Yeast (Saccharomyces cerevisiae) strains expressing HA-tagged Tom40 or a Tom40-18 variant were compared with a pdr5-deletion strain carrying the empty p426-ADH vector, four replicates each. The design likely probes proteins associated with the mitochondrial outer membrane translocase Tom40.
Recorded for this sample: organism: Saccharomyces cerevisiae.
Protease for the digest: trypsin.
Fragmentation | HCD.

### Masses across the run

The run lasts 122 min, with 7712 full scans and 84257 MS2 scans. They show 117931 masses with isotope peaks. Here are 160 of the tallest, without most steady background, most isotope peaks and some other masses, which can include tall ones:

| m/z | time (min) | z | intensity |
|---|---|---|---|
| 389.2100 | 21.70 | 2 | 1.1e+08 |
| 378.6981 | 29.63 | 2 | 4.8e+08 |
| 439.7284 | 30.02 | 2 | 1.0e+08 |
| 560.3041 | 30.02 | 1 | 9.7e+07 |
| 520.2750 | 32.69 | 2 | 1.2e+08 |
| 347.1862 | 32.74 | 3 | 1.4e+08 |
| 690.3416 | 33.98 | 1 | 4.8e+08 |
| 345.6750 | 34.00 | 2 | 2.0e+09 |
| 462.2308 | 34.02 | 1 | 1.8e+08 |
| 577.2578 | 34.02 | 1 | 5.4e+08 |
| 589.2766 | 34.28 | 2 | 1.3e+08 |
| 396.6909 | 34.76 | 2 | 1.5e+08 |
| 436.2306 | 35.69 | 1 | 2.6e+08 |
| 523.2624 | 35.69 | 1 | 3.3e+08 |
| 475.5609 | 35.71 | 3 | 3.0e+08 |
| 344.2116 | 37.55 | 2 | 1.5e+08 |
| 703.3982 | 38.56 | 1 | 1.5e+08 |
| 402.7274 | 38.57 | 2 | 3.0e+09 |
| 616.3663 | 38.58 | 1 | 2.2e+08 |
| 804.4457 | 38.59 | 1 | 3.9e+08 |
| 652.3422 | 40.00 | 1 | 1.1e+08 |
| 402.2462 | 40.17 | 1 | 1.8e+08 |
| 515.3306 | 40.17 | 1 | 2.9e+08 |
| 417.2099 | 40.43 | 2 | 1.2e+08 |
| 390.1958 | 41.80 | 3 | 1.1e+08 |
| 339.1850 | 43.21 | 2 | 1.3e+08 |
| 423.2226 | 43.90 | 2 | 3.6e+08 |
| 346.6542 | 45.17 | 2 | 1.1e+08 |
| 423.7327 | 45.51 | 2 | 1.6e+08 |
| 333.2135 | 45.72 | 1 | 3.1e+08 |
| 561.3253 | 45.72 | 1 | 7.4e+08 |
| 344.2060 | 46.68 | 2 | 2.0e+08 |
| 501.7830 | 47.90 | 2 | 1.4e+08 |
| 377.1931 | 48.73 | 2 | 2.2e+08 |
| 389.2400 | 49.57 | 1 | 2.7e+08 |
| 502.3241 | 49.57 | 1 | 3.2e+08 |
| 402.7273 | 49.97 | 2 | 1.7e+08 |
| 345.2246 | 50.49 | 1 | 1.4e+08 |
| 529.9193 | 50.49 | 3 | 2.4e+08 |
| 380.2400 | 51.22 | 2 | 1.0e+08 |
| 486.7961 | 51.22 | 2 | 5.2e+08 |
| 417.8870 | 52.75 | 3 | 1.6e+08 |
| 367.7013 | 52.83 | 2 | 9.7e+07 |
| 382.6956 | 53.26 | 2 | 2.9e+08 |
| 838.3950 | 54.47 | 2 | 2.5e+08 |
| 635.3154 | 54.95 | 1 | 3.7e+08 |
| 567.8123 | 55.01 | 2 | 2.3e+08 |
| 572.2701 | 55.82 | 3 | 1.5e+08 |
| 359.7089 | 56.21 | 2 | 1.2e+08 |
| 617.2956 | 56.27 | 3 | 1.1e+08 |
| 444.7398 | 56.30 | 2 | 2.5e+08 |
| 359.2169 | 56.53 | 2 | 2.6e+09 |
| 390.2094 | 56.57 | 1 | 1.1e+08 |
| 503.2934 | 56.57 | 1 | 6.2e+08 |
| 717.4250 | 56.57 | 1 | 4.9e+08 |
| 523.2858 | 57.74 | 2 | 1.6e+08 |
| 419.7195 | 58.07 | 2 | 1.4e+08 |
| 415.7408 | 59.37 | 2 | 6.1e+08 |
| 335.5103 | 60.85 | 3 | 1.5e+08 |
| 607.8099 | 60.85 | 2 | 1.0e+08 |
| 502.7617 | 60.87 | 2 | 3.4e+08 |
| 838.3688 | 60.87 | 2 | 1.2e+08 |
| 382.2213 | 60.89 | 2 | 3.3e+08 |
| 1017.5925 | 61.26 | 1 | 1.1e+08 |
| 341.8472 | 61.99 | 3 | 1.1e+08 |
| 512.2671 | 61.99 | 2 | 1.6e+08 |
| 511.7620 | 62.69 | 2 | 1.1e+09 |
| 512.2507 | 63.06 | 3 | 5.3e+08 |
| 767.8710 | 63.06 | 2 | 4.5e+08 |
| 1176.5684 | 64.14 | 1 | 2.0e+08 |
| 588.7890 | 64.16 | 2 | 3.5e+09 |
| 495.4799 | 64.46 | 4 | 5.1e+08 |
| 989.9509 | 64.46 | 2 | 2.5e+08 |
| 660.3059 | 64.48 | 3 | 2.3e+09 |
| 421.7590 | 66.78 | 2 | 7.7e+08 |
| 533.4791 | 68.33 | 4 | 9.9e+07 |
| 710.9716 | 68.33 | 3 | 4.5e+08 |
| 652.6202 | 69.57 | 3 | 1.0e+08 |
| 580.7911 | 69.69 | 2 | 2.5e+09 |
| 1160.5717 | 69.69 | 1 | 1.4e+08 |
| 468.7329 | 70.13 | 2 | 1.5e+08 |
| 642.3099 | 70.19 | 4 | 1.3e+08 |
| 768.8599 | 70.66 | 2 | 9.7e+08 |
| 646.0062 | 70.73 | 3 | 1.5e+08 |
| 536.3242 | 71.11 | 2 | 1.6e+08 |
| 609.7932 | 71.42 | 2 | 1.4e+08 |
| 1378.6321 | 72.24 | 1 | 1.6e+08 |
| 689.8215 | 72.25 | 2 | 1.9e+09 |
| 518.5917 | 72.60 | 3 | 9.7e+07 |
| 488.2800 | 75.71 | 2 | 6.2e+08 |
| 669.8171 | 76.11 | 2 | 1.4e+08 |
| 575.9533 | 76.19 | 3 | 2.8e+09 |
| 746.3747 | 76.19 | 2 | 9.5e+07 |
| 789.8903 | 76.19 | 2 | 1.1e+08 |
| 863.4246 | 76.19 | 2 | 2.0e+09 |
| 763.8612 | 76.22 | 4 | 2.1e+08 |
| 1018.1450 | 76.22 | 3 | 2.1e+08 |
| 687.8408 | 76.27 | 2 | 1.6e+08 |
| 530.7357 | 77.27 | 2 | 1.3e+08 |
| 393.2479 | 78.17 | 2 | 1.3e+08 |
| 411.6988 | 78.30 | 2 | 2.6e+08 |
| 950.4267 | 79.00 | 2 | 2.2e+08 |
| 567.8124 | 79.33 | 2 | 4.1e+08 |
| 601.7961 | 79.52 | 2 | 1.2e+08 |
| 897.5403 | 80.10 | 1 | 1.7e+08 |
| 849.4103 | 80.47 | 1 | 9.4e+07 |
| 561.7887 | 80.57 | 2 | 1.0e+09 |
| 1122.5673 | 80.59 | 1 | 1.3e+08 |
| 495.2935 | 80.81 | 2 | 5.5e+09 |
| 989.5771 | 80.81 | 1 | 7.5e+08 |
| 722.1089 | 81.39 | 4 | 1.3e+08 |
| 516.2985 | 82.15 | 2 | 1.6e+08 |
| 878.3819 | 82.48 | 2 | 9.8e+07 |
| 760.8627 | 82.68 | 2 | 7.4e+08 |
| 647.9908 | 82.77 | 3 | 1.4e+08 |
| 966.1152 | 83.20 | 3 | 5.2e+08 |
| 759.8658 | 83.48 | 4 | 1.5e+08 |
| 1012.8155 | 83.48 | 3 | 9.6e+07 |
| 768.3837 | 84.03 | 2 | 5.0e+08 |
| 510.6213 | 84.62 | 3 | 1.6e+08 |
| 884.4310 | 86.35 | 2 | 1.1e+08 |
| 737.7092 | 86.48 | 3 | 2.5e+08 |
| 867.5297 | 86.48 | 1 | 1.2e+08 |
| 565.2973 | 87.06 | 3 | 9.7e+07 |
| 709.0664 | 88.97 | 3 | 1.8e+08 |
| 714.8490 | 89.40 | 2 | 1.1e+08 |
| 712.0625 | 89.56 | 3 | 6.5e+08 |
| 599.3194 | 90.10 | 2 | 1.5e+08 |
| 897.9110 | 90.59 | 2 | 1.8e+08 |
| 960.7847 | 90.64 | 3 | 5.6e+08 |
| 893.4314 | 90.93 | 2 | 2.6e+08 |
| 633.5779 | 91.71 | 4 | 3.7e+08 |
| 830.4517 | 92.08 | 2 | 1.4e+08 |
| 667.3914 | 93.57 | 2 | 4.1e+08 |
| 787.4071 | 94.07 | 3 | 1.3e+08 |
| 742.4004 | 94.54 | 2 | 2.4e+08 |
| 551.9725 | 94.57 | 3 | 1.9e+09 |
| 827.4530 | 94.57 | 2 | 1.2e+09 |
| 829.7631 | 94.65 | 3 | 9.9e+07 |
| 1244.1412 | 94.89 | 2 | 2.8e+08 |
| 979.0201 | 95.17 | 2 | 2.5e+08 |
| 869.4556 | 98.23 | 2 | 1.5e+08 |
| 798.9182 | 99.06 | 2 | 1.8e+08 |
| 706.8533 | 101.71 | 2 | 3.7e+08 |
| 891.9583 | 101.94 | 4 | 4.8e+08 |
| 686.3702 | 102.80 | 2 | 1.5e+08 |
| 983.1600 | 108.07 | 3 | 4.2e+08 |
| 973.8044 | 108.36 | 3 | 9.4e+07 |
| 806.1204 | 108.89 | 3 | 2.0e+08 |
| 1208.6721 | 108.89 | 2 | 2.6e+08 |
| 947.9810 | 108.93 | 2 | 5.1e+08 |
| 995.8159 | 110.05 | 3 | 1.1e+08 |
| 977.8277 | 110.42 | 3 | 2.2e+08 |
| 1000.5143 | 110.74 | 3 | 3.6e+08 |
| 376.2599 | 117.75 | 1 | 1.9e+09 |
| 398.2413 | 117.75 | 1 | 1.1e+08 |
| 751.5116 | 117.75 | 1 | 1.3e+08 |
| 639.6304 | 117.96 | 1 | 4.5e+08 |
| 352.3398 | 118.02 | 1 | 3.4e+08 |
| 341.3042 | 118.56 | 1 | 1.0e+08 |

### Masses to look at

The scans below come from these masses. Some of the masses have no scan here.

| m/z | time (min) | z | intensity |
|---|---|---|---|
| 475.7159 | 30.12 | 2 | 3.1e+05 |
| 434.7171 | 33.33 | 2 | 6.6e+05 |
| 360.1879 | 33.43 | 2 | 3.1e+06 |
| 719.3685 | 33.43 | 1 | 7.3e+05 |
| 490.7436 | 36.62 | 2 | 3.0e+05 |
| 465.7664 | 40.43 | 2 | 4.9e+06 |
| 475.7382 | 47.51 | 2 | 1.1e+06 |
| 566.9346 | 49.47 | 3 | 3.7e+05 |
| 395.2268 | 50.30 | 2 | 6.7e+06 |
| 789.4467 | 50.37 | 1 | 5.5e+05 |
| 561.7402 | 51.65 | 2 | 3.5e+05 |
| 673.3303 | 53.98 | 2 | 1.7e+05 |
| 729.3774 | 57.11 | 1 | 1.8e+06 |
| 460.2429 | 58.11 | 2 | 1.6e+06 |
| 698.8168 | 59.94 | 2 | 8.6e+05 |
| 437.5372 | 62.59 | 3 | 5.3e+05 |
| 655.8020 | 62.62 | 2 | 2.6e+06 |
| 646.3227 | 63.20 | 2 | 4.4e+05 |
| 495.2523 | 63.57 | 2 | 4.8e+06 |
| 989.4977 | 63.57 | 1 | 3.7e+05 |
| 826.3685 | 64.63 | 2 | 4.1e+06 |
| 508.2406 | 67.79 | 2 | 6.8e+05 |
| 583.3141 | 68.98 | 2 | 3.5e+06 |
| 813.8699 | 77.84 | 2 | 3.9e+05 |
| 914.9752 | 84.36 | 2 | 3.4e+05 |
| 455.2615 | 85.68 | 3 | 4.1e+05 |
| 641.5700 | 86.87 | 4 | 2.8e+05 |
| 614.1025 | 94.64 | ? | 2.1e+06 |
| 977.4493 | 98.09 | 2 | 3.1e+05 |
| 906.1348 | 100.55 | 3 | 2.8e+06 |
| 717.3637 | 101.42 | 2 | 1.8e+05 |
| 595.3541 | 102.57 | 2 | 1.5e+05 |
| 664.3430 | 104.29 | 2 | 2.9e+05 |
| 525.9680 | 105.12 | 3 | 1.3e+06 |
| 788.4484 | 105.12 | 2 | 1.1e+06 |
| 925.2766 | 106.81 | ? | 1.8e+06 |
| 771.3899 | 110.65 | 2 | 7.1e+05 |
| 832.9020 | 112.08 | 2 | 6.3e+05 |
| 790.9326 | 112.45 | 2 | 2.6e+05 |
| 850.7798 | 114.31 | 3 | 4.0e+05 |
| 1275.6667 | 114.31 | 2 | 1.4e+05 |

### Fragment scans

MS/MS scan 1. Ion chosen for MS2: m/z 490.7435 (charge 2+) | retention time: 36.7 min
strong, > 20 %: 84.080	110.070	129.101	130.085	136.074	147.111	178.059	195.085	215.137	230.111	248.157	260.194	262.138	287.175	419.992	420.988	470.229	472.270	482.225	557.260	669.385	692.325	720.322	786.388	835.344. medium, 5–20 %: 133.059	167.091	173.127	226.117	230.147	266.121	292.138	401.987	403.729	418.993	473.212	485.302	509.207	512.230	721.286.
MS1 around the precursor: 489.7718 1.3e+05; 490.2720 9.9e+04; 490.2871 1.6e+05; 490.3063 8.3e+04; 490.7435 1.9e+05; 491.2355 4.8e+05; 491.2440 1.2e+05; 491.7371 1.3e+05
Labelled peaks: 147.111 (y1 +K) | 260.194 (y2 +I) | 472.270 (y4 +PD) | 786.388 (y7 +AEN) | 195.085 (b2 +GH) | 266.121 (b3 +A) | 509.207 (b5 +EN) | 721.286 (b7 +PD) | 129.101 (y1-18) | 130.085 (y1-17) | 167.091 (a2) | 482.225 (prec-17(2+)) | 84.080 (immonium K-17) | 110.070 (immonium H)
What it could be:
#1 GHAENPDIK (secure)

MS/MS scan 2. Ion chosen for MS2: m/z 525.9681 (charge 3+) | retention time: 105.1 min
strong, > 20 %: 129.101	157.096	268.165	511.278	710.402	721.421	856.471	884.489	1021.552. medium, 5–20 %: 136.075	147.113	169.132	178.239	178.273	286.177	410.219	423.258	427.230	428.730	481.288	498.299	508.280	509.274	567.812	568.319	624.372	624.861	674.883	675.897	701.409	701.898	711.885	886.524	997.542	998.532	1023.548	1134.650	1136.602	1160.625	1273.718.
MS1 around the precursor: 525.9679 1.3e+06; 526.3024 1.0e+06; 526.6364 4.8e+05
Labelled peaks: 147.113 (y1 +K) | 423.258 (y3 +YL) | 721.421 (y6 +GLQ) | 884.489 (y7 +Y) | 1021.552 (y8 +H) | 511.278 (y8(2+)) | 1134.650 (y9 +I) | 567.812 (y9(2+)) | 624.372 (y10(2+) +L) | 674.883 (y11(2+) +T) | 710.402 (y12(2+) +A) | 157.096 (b2 +GV) | 701.409 (y12-18(2+)) | 701.898 (y12-17(2+)) | 1136.602 (b11-17) | 568.319 (b11-18(2+)) | 129.101 (a2) | 268.165 (int. ATL-18) | 286.177 (int. ATL) | 136.075 (immonium Y)
What it could be:
#1 GVATLIHYGLQYLK (secure)

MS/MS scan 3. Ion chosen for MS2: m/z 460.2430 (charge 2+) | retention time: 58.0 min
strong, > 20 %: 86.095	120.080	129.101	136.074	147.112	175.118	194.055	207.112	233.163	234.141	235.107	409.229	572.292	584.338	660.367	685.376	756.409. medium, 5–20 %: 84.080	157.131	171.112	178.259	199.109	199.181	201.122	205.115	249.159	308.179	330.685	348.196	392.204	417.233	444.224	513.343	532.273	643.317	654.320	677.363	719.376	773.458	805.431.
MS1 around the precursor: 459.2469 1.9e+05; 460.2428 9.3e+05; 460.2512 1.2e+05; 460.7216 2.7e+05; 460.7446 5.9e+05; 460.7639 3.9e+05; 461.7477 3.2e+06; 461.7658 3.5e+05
Labelled peaks: 175.118 (y1 +R) | 409.229 (y3 +PH) | 572.292 (y4 +Y) | 685.376 (y5 +I) | 756.409 (y6 +A) | 235.107 (b2 +YA) | 348.196 (b3 +I) | 392.204 (y3-17) | 207.112 (a2) | 86.095 (immonium L/I) | 136.074 (immonium Y)
What it could be:
#1 YAIYPHR (secure)

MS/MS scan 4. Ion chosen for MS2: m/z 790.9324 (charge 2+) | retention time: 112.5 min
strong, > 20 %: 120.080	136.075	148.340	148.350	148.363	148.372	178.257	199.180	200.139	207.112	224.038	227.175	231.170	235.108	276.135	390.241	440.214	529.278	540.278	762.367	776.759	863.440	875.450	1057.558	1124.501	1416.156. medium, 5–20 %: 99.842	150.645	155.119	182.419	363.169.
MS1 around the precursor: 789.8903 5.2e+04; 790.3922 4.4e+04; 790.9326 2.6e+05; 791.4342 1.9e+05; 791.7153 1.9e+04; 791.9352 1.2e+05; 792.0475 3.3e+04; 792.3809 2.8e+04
Labelled peaks: 231.170 (y2 +VL) | 227.175 (b2 +II) | 390.241 (b3 +Y) | 875.450 (b8) | 1057.558 (b10-18) | 199.180 (a2) | 363.169 (int. SFQ) | 120.080 (immonium F) | 136.075 (immonium Y)
What it could be:
#1 IIYVDDGVLSFQVL (probable)

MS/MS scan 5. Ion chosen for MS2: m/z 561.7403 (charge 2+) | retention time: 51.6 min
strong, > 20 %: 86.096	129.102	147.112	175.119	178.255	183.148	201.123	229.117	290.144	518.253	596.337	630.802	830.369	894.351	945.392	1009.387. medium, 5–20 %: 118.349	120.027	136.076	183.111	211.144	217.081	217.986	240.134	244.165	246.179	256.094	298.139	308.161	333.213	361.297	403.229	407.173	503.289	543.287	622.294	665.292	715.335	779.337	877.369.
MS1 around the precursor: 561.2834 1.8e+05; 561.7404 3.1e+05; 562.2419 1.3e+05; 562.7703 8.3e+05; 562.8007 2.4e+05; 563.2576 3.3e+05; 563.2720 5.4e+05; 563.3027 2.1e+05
Labelled peaks: 175.119 (y1 +R) | 290.144 (y2 +D) | 403.229 (y3 +L) | 518.253 (y4 +D) | 665.292 (y5 +M(ox)) | 779.337 (y6 +N) | 894.351 (y7 +D) | 1009.387 (y8 +D) | 229.117 (b2 +ID) | 715.335 (y6-64) | 945.392 (y8-64) | 201.123 (a2) | 86.096 (immonium L/I)
What it could be:
#1 IDDNM(ox)DLDR (secure)

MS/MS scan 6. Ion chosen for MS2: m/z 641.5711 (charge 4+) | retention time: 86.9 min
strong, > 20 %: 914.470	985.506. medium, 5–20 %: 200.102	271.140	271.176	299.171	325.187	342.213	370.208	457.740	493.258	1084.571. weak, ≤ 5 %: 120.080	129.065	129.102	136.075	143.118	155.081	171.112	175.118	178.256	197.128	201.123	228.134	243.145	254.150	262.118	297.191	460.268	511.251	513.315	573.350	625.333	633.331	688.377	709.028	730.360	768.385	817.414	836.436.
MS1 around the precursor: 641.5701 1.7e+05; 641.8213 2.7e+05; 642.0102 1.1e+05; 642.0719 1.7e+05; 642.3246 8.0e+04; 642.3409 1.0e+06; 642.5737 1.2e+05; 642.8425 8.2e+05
Labelled peaks: 175.118 (y1 +R) | 513.315 (y4 +PIQ) | 836.436 (y7 +AHD) | 730.360 (y19(3+)) | 262.118 (b2 +FN) | 120.080 (immonium F)
What it could be:
#1 FNLTENDKFTM(ox)LSGIAHDPIQR (uncertain)

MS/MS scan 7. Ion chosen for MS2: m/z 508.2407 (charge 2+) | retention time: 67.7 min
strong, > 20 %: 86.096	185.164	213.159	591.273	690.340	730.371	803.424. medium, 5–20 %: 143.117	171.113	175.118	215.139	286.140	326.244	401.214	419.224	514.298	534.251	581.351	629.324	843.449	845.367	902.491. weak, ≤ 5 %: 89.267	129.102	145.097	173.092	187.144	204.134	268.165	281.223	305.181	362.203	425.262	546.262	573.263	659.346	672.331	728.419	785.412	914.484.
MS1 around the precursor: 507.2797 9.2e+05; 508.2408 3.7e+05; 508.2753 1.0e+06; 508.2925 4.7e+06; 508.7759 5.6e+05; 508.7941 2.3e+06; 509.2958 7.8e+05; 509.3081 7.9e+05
Labelled peaks: 845.367 (y7) | 171.113 (b2 +AV) | 129.102 (y1-18) | 143.117 (a2)
What it could be:
#1 AVGTYDFDK (uncertain)
Likely interfering peptide: ATLTDLPER [z=2] - 173.092 (b2) | 175.118 (y1) | 401.214 (y3) | 514.298 (y4) | 629.324 (y5) | 730.371 (y6)

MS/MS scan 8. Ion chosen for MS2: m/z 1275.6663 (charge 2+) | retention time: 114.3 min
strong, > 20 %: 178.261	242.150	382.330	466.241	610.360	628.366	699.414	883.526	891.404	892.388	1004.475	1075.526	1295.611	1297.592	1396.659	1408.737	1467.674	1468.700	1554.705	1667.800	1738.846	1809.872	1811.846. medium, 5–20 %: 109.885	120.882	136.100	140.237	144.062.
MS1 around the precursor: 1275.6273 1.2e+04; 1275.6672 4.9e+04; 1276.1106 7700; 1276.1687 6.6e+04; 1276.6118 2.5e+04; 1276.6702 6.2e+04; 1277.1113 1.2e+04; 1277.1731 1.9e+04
Labelled peaks: 466.241 (y3 +YQR) | 891.404 (y6 +YFD) | 1004.475 (y7 +I) | 1075.526 (y8 +A) | 1295.611 (y10 +GY) | 1396.659 (y11 +T) | 1467.674 (y12 +A) | 1554.705 (y13 +S) | 1667.800 (y14 +L) | 1738.846 (y15 +A) | 1809.872 (y16 +A) | 242.150 (b3 +GLA) | 628.366 (b7) | 883.526 (b10 +IAA) | 610.360 (b7-18)
What it could be:
#1 GLAITTAIAALSATGYAIYFDYQR (secure)

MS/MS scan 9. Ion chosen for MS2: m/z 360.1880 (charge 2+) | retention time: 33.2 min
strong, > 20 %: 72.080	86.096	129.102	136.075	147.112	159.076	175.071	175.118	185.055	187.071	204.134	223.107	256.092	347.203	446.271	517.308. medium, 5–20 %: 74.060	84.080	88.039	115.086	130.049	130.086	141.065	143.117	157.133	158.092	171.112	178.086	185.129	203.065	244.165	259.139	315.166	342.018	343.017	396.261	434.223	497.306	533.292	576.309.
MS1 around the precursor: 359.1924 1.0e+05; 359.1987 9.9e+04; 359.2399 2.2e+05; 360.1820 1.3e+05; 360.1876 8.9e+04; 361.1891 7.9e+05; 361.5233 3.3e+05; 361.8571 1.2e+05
Labelled peaks: 175.118 (y1 +R) | 347.203 (y3 +AT) | 446.271 (y4 +V) | 517.308 (y5 +A) | 203.065 (b2 +DS) | 158.092 (y1-17) | 259.139 (y2-17) | 185.055 (b2-18) | 256.092 (b3-18) | 88.039 (a1) | 175.071 (a2) | 141.065 (int. SA-18) | 143.117 (int. AV-28) | 159.076 (int. SA) | 171.112 (int. AV) | 72.080 (immonium V) | 74.060 (immonium T)
What it could be:
#1 DSAVATR (probable)

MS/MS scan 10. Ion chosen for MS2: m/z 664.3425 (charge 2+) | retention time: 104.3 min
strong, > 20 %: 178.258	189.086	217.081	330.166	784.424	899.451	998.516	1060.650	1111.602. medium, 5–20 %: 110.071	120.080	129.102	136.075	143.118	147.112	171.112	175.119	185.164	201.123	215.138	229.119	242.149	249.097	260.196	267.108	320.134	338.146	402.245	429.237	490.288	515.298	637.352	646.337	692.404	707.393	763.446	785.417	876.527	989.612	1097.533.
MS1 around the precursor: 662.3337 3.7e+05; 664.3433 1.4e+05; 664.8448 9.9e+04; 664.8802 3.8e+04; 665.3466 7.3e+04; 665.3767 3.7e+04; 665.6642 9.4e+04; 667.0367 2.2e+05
Labelled peaks: 147.112 (y1 +K) | 260.196 (y2 +L) | 490.288 (y4 +TE) | 637.352 (y5 +F) | 784.424 (y6 +F) | 899.451 (y7 +N(deam)) | 998.516 (y8 +V) | 1111.602 (y9 +L) | 217.081 (b2 +SE) | 330.166 (b3 +L) | 429.237 (b4 +V) | 129.102 (y1-18) | 189.086 (a2) | 120.080 (immonium F)
What it could be:
#1 SELVN(deam)FFTELK (secure)

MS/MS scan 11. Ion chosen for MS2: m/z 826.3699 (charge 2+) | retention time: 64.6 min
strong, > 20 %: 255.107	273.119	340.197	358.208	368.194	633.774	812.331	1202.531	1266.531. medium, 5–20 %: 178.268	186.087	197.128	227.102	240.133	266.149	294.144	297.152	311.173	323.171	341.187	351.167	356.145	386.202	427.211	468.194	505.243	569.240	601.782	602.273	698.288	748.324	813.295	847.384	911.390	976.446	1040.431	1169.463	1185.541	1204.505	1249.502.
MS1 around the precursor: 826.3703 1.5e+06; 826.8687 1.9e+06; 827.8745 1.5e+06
Labelled peaks: 294.144 (y2 +M[+15.9949]K) | 468.194 (y3 +C[+71.0371]) | 569.240 (y4 +T) | 698.288 (y5 +E) | 812.331 (y6 +N) | 911.390 (y7 +V) | 1040.431 (y8 +E) | 1169.463 (y9 +E) | 1266.531 (y10 +P) | 633.774 (y10(2+)) | 186.087 (b3 +GAG) | 273.119 (b4 +S) | 386.202 (b5 +L) | 505.243 (y4-64) | 748.324 (y6-64) | 1202.531 (y10-64) | 1249.502 (y10-17) | 255.107 (b4-18) | 368.194 (b5-18) | 358.208 (a5) | 227.102 (int. PE) | 356.145 (int. PEE)
What it could be:
#1 GAGSLPEEVNETC[+71.0371]M[+15.9949]K (probable)

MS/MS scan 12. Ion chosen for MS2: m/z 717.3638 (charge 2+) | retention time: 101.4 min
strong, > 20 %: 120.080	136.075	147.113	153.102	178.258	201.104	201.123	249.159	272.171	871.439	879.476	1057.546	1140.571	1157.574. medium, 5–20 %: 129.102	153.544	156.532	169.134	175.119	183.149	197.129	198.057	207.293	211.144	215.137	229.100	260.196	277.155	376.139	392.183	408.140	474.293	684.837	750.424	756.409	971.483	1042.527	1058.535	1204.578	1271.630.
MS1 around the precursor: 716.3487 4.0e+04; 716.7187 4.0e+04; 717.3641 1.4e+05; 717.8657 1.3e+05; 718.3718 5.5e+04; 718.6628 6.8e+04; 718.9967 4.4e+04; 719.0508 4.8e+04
Labelled peaks: 147.113 (y1 +K) | 260.196 (y2 +L) | 474.293 (y4 +VD) | 879.476 (y7 +EYI) | 1042.527 (y8 +Y) | 1157.574 (y9 +D) | 277.155 (b2 +YL) | 392.183 (b3 +D) | 129.102 (y1-18) | 249.159 (a2) | 408.140 (int. DYE) | 136.075 (immonium Y)
What it could be:
#1 YLDYEYIVDLK (secure)

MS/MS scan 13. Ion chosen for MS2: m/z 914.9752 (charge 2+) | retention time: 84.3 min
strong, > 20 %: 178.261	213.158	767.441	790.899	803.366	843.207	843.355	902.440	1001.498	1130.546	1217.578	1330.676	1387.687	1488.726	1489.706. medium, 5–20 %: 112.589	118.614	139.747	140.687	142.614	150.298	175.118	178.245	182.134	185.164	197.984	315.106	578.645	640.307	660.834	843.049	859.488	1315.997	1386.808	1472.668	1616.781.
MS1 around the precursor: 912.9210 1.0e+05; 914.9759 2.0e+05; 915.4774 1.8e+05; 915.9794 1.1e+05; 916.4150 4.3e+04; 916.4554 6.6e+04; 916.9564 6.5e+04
Labelled peaks: 175.118 (y1 +R) | 640.307 (y5) | 803.366 (y6 +Y) | 902.440 (y7 +V) | 1001.498 (y8 +V) | 1130.546 (y9 +E) | 1217.578 (y10 +S) | 1330.676 (y11 +I) | 1387.687 (y12 +G) | 1488.726 (y13 +T) | 1616.781 (y14 +Q) | 213.158 (b2 +IV) | 185.164 (a2)
What it could be:
#1 IVQTGISEVVYSQSYR (secure)

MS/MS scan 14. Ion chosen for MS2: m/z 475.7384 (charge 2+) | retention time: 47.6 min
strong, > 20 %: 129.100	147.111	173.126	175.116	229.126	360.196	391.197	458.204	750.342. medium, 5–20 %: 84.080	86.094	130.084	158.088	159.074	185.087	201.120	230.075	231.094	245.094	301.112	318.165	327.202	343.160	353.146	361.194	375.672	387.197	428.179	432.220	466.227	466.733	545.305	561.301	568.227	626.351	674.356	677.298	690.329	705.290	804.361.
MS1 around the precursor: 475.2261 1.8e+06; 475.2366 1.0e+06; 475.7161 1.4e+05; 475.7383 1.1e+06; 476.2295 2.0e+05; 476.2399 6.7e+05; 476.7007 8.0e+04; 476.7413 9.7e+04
Labelled peaks: 147.111 (y1 +K) | 318.165 (y5(2+)) | 750.342 (y6 +D) | 375.672 (y6(2+)) | 432.220 (y7(2+) +L) | 201.120 (b2 +SL) | 568.227 (b5 +DHD) | 705.290 (b6 +H) | 353.146 (b6(2+)) | 804.361 (b7 +V) | 129.100 (y1-18) | 130.084 (y1-17) | 173.126 (a2) | 466.733 (prec-18(2+)) | 84.080 (immonium K-17) | 86.094 (immonium L/I)
What it could be:
#1 SLDHDHVK (secure)

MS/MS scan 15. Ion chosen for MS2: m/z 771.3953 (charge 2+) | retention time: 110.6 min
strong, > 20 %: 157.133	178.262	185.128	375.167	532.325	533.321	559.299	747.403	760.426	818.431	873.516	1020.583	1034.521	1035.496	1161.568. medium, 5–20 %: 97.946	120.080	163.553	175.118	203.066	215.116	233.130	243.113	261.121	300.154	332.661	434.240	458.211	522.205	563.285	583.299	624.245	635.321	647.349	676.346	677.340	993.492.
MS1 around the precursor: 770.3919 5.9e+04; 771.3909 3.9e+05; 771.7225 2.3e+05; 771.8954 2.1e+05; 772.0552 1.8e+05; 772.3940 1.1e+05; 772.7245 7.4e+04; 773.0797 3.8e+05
Labelled peaks: 175.118 (y1 +R) | 532.325 (y4 +PIF) | 647.349 (y5 +D) | 760.426 (y6 +L) | 873.516 (y7 +I) | 1020.583 (y8 +F) | 261.121 (b2 +(ac)-AF) | 375.167 (b3 +N) | 522.205 (b4 +M(ox)) | 243.113 (b2-18) | 233.130 (a2) | 120.080 (immonium F)
What it could be:
#1 (ac)-AFNM(ox)FILDPIFR (probable)

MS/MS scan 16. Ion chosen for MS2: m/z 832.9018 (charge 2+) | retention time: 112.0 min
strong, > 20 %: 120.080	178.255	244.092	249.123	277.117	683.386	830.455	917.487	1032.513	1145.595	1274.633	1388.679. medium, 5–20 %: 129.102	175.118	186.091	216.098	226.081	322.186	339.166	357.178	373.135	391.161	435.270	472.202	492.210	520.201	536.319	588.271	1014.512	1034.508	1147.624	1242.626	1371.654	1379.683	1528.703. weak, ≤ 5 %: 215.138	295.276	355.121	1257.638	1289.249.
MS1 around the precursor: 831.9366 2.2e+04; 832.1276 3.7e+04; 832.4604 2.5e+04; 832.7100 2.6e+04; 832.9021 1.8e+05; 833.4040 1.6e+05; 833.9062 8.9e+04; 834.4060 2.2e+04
Labelled peaks: 175.118 (y1 +R) | 322.186 (y2 +F) | 435.270 (y3 +L) | 536.319 (y4 +T) | 683.386 (y5 +F) | 830.455 (y6 +F) | 917.487 (y7 +S) | 1032.513 (y8 +D) | 1145.595 (y9 +L) | 1274.633 (y10 +E) | 1388.679 (y11 +N) | 277.117 (b2 +FE) | 391.161 (b3 +N) | 520.201 (b4 +E) | 1014.512 (y8-18) | 1371.654 (y11-17) | 249.123 (a2) | 492.210 (a4) | 215.138 (int. TL) | 216.098 (int. EN-28) | 226.081 (int. EN-18) | 244.092 (int. EN) | 339.166 (int. NEL-18) | 355.121 (int. ENE-18) | 357.178 (int. NEL) | 373.135 (int. ENE) | 472.202 (int. NELD) | 120.080 (immonium F)
What it could be:
#1 FENELDSFFTLFR (secure)

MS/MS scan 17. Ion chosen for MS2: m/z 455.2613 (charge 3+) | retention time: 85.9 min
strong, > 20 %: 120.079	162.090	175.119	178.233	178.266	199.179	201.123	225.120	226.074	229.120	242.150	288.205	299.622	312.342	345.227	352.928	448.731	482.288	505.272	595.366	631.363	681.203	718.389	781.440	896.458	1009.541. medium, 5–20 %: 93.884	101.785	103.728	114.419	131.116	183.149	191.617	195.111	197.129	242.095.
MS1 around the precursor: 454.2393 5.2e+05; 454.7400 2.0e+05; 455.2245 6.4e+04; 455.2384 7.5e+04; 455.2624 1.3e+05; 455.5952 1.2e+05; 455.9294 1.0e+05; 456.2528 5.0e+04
Labelled peaks: 175.119 (y1 +R) | 288.205 (y2 +L) | 345.227 (y3 +G) | 482.288 (y4 +H) | 595.366 (y5 +I) | 781.440 (y7 +AD) | 896.458 (y8 +D) | 448.731 (y8(2+)) | 1009.541 (y9 +L) | 505.272 (y9(2+)) | 242.150 (b2 +LQ) | 225.120 (b2-17) | 201.123 (int. LD-28) | 229.120 (int. LD)
What it could be:
#1 LQILDADIHGLR (secure)

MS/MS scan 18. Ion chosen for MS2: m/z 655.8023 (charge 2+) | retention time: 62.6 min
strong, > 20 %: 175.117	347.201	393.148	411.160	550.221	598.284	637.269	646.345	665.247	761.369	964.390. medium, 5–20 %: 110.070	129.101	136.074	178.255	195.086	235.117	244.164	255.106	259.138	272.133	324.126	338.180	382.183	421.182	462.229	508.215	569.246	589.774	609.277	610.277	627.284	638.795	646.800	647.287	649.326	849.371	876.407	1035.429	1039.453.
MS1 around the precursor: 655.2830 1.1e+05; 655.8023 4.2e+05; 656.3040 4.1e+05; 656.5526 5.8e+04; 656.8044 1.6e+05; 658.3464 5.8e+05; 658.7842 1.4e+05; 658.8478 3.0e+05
Labelled peaks: 175.117 (y1 +R) | 646.345 (y5) | 761.369 (y6 +D) | 1039.453 (y8 +YD) | 272.133 (b2 +RD) | 550.221 (b4 +YD) | 665.247 (b5 +D) | 255.106 (b2-17) | 324.126 (b5-18(2+)) | 647.287 (prec-17(2+)) | 136.074 (immonium Y)
What it could be:
#1 RDYDDMSPRR (probable)

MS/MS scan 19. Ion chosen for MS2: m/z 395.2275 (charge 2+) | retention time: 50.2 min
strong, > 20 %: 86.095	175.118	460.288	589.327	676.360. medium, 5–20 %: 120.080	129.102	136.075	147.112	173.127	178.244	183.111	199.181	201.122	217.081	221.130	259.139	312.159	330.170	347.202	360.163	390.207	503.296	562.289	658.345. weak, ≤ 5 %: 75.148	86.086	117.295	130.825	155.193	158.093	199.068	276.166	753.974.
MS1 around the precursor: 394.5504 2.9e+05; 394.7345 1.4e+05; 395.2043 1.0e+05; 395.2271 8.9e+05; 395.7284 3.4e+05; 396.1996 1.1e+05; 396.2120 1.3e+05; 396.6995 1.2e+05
Labelled peaks: 175.118 (y1 +R) | 276.166 (y2 +T) | 347.202 (y3 +A) | 460.288 (y4 +I) | 589.327 (y5 +E) | 676.360 (y6 +S) | 201.122 (b2 +IS) | 158.093 (y1-17) | 259.139 (y2-17) | 658.345 (y6-18) | 183.111 (b2-18) | 173.127 (a2) | 217.081 (int. SE) | 86.095 (immonium L/I)
What it could be:
#1 ISEIATR (secure)

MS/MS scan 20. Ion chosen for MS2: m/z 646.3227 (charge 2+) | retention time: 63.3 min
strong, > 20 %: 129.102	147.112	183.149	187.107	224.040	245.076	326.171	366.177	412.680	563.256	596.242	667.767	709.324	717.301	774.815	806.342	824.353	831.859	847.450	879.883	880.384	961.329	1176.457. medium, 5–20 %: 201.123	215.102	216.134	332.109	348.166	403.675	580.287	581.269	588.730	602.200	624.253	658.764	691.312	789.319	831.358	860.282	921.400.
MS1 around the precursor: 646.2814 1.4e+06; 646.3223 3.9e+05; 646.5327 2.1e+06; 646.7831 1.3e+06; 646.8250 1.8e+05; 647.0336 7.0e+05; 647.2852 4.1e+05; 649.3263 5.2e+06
Labelled peaks: 147.112 (y1 +K) | 847.450 (y7) | 245.076 (b2 +DE) | 332.109 (b3 +S) | 129.102 (y1-18) | 580.287 (y10-17(2+))
What it could be:
#1 DESLTDKNIEK (uncertain)

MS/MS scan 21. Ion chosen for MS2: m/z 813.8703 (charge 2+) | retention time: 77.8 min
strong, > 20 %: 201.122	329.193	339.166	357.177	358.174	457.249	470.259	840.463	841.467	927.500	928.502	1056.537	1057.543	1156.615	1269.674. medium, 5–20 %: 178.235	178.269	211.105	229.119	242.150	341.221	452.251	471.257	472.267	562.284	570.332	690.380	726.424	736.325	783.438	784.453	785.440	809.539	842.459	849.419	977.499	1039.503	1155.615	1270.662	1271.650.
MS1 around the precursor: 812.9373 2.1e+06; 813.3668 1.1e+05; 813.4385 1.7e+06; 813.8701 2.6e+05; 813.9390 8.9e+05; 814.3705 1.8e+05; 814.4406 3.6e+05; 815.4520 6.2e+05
Labelled peaks: 562.284 (y5) | 736.325 (y6 +C[+71.0371]) | 849.419 (y7 +L) | 229.119 (b2 +DI) | 211.105 (b2-18) | 201.122 (a2)
What it could be:
#1 DIEYEQLC[+71.0371]NVDSK (uncertain)

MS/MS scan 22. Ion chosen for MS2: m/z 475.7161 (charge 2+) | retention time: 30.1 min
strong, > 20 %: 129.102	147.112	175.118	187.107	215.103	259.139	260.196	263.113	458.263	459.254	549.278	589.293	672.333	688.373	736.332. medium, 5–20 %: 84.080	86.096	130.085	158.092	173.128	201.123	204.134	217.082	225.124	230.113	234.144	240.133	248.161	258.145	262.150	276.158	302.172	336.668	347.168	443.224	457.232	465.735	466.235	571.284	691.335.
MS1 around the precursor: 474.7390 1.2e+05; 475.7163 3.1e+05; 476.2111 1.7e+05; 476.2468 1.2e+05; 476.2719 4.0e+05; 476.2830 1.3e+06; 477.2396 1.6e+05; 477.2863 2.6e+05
Labelled peaks: 147.112 (y1 +K) | 204.134 (y2 +G) | 589.293 (y5 +EQQ) | 736.332 (y6 +M(ox)) | 215.103 (b2 +DV) | 129.102 (y1-18) | 130.085 (y1-17) | 443.224 (y4-17) | 571.284 (y5-18) | 672.333 (y6-64) | 187.107 (a2) | 84.080 (immonium K-17)
What it could be:
#1 DVM(ox)EQQGK (secure)

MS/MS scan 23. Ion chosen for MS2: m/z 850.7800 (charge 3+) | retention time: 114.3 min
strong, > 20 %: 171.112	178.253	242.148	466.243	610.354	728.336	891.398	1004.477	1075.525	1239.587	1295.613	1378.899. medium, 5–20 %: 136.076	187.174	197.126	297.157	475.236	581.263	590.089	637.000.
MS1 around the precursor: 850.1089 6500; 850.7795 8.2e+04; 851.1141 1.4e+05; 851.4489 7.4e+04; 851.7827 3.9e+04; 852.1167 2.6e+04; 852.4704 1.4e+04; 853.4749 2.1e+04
Same neutral mass as scan 8, at another charge and at about the same time. Shared peaks include scan 8's b3, y3, y6, y7, y8 and y10.
Labelled peaks: 466.243 (y3 +YQR) | 581.263 (y4 +D) | 728.336 (y5 +F) | 891.398 (y6 +Y) | 1004.477 (y7 +I) | 1075.525 (y8 +A) | 1295.613 (y10 +GY) | 171.112 (b2 +GL) | 242.148 (b3 +A) | 610.354 (b7-18) | 136.076 (immonium Y)
What it could be:
#1 GLAITTAIAALSATGYAIYFDYQR (probable)

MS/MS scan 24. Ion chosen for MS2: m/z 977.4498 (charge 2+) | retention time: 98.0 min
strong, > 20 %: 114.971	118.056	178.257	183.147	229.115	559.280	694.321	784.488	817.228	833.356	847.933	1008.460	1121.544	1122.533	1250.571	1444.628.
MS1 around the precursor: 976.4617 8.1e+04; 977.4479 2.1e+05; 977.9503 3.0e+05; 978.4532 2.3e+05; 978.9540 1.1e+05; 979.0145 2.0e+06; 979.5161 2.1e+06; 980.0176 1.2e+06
Labelled peaks: 559.280 (y5) | 1008.460 (y9) | 1121.544 (y10 +L) | 1250.571 (y11 +E) | 694.321 (y12(2+) +H) | 833.356 (b8)
What it could be:
#1 SGFAFGHELGNMFAESPR (probable)

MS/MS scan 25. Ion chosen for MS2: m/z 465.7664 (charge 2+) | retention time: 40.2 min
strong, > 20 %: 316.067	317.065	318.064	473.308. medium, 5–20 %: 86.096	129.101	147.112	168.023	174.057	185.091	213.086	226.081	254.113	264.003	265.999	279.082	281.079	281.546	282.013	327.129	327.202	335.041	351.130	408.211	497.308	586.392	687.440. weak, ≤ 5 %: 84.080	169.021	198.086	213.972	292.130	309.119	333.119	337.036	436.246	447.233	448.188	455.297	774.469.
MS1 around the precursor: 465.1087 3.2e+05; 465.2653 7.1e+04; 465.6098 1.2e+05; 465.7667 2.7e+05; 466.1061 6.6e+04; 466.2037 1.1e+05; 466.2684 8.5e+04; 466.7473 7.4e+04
Labelled peaks: 147.112 (y1 +K) | 473.308 (y4 +PTK) | 586.392 (y5 +I) | 687.440 (y6 +T) | 774.469 (y7 +S) | 129.101 (y1-18) | 455.297 (y4-18) | 226.081 (b2-18) | 327.129 (b3-18) | 84.080 (immonium K-17) | 86.096 (immonium L/I)
What it could be:
#1 (ac)-NSTIPTKK (probable)

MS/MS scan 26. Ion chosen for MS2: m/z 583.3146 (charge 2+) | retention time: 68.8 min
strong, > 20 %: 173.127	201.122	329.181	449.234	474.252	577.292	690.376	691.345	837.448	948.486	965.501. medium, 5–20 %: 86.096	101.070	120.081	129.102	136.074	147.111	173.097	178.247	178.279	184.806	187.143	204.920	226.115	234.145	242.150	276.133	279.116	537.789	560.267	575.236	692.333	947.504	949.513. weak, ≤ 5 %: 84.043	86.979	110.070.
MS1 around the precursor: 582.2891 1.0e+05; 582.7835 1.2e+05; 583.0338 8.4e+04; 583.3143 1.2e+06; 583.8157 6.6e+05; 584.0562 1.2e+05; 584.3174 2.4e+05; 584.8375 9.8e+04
Labelled peaks: 147.111 (y1 +K) | 234.145 (y2 +S) | 449.234 (y4 +SQ) | 577.292 (y5 +Q) | 690.376 (y6 +L) | 837.448 (y7 +F) | 965.501 (y8 +Q) | 201.122 (b2 +TV) | 329.181 (b3 +Q) | 129.102 (y1-18) | 560.267 (y5-17) | 474.252 (y8-18(2+)) | 173.127 (a2) | 242.150 (int. LQ) | 276.133 (int. QF) | 84.043 (immonium Q-17) | 86.096 (immonium L/I) | 101.070 (immonium Q) | 120.081 (immonium F)
What it could be:
#1 TVQFLQSQSK (secure)

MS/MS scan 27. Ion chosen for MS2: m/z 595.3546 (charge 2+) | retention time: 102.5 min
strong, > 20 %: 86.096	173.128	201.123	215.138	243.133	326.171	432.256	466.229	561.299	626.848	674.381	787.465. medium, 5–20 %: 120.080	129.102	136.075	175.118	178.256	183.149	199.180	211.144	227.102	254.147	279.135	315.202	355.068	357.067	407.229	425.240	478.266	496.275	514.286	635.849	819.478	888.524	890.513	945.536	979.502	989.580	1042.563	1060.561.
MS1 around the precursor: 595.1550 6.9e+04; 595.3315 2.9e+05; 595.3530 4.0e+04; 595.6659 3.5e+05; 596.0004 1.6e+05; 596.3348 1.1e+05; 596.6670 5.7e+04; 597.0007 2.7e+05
Labelled peaks: 315.202 (y3 +PAK) | 819.478 (y7) | 890.513 (y8 +A) | 989.580 (y9 +V) | 201.123 (b2 +TV) | 129.102 (y1-18) | 173.128 (a2) | 86.096 (immonium L/I) | 120.080 (immonium F)
What it could be:
#1 TVVAFLIMPAK (probable)

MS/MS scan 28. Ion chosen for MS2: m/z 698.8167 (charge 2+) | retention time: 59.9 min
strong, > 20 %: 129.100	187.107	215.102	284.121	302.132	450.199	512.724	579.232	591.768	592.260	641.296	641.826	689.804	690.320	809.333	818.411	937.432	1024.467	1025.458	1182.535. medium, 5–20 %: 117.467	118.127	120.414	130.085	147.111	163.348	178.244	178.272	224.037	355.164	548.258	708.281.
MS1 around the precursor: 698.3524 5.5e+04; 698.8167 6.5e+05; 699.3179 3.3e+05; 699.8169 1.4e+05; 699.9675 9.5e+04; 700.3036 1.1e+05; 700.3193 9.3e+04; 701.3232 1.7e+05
Labelled peaks: 147.111 (y1 +K) | 450.199 (y3 +C[+71.0371]E) | 708.281 (y5 +EE) | 809.333 (y6 +T) | 937.432 (y7 +K) | 1024.467 (y8 +S) | 548.258 (y9(2+) +A) | 1182.535 (y10 +S) | 591.768 (y10(2+)) | 641.296 (y11(2+) +V) | 215.102 (b2 +DV) | 302.132 (b3 +S) | 129.100 (y1-18) | 130.085 (y1-17) | 284.121 (b3-18) | 355.164 (b4-18) | 187.107 (a2) | 689.804 (prec-18(2+))
What it could be:
#1 DVSASKTEEC[+71.0371]EK (probable)

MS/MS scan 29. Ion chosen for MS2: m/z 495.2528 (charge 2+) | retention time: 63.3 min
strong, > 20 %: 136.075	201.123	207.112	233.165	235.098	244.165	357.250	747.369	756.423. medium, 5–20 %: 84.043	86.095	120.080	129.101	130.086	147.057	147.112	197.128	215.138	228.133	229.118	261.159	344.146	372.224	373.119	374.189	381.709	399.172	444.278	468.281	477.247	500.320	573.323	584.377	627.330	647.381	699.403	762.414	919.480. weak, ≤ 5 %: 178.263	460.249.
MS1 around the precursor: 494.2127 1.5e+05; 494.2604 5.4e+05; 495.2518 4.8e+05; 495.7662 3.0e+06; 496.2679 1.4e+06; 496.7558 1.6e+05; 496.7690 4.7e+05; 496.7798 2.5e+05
Labelled peaks: 147.112 (y1 +K) | 244.165 (y2 +P) | 357.250 (y3 +L) | 444.278 (y4 +S) | 573.323 (y5 +E) | 747.369 (y6 +C[+71.0371]) | 374.189 (y6(2+)) | 129.101 (y1-18) | 130.086 (y1-17) | 399.172 (b3-18) | 215.138 (a2) | 84.043 (immonium E-18) | 86.095 (immonium L/I)
What it could be:
#1 EIC[+71.0371]ESLPK (probable)

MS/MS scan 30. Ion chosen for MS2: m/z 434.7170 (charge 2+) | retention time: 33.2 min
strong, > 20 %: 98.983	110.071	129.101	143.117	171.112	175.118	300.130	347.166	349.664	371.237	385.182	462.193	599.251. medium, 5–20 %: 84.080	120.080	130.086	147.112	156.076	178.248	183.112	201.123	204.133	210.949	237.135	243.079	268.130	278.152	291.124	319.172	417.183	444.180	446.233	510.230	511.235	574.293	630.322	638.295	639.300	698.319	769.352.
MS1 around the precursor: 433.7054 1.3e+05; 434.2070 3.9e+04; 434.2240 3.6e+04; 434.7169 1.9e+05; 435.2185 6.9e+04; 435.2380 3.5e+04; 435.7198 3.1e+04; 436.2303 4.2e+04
Labelled peaks: 175.118 (y1 +R) | 347.166 (y3 +GD) | 462.193 (y4 +N(deam)) | 599.251 (y5 +H) | 300.130 (y5(2+)) | 698.319 (y6 +V) | 349.664 (y6(2+)) | 769.352 (y7 +A) | 385.182 (y7(2+)) | 171.112 (b2 +VA) | 444.180 (y4-18) | 291.124 (y5-18(2+)) | 143.117 (a2) | 237.135 (int. VH) | 110.071 (immonium H)
What it could be:
#1 VAVHN(deam)GDR (secure)

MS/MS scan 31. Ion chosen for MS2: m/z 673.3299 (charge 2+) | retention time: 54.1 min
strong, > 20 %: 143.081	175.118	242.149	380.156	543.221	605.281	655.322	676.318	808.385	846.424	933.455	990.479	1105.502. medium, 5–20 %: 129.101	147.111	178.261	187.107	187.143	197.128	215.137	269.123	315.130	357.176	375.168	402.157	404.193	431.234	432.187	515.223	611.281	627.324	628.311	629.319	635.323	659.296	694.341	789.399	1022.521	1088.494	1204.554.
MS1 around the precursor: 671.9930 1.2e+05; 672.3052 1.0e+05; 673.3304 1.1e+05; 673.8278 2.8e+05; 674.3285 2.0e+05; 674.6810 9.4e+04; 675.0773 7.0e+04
Labelled peaks: 175.118 (y1 +R) | 431.234 (y3 +QQ) | 605.281 (y4 +C[+71.0371]) | 676.318 (y5 +A) | 789.399 (y6 +I) | 846.424 (y7 +G) | 933.455 (y8 +S) | 990.479 (y9 +G) | 143.081 (b2 +AA) | 242.149 (b3 +V) | 659.296 (y5-17)
What it could be:
#1 AAVNGSGIAC[+71.0371]QQR (probable)

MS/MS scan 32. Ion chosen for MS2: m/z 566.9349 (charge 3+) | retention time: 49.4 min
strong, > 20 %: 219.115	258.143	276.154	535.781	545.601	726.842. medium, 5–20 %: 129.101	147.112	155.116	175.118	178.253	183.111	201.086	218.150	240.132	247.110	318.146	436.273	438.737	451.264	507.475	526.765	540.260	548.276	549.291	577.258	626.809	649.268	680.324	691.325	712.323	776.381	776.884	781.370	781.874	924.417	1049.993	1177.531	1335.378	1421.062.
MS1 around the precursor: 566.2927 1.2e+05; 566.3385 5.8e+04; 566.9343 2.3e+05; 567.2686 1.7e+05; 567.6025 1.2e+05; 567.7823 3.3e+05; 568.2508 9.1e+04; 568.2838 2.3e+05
Labelled peaks: 147.112 (y1 +K) | 276.154 (y2 +E) | 649.268 (y5 +EED) | 924.417 (y7 +FK) | 526.765 (y8(2+) +K) | 626.809 (y10(2+) +AE) | 691.325 (y11(2+) +E) | 726.842 (y12(2+) +A) | 776.381 (y13(2+) +V) | 247.110 (b2 +M(ox)V) | 318.146 (b3 +A) | 712.323 (b12(2+)) | 129.101 (y1-18) | 258.143 (y2-18) | 183.111 (b2-64) | 219.115 (a2) | 545.601 (prec-64(3+)) | 201.086 (int. AE) | 776.884 (y13(2+) isotope)
What it could be:
#1 M(ox)VAEAEKFKEEDEK (secure)

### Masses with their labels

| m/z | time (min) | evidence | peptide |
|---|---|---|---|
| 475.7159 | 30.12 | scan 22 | DVM(ox)EQQGK |
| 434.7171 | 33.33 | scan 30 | VAVHN(deam)GDR |
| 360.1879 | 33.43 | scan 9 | DSAVATR |
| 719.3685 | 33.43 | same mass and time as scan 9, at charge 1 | DSAVATR |
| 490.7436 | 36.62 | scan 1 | GHAENPDIK |
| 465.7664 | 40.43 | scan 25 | (ac)-NSTIPTKK |
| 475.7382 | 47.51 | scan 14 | SLDHDHVK |
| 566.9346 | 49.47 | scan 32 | M(ox)VAEAEKFKEEDEK |
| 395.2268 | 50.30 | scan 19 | ISEIATR |
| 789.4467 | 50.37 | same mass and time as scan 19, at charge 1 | ISEIATR |
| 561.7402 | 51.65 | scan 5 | IDDNM(ox)DLDR |
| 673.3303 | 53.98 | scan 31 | AAVNGSGIAC[+71.0371]QQR |
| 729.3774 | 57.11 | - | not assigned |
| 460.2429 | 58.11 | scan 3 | YAIYPHR |
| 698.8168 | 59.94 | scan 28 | DVSASKTEEC[+71.0371]EK |
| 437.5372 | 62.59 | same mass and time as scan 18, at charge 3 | RDYDDMSPRR |
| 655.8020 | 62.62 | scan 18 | RDYDDMSPRR |
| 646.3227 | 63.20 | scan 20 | DESLTDKNIEK (only a guess) |
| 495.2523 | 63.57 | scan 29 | EIC[+71.0371]ESLPK |
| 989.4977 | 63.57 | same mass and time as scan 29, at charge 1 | EIC[+71.0371]ESLPK |
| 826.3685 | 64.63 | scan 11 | GAGSLPEEVNETC[+71.0371]M[+15.9949]K |
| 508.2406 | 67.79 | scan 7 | AVGTYDFDK (uncertain) |
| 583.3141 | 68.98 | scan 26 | TVQFLQSQSK |
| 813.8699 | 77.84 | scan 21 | DIEYEQLC[+71.0371]NVDSK (uncertain) |
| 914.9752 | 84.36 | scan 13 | IVQTGISEVVYSQSYR |
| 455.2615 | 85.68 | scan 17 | LQILDADIHGLR |
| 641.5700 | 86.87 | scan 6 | FNLTENDKFTM(ox)LSGIAHDPIQR (uncertain) |
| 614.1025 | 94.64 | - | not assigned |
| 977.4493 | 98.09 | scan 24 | SGFAFGHELGNMFAESPR |
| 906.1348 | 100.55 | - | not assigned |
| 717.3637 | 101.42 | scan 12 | YLDYEYIVDLK |
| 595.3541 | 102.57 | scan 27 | TVVAFLIMPAK |
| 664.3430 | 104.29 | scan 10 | SELVN(deam)FFTELK |
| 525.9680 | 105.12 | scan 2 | GVATLIHYGLQYLK |
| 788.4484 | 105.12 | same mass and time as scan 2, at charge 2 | GVATLIHYGLQYLK |
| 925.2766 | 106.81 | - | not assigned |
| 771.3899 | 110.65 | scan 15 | (ac)-AFNM(ox)FILDPIFR |
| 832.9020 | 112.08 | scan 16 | FENELDSFFTLFR |
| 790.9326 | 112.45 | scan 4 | IIYVDDGVLSFQVL |
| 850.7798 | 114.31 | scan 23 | GLAITTAIAALSATGYAIYFDYQR |
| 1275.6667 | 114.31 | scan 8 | GLAITTAIAALSATGYAIYFDYQR |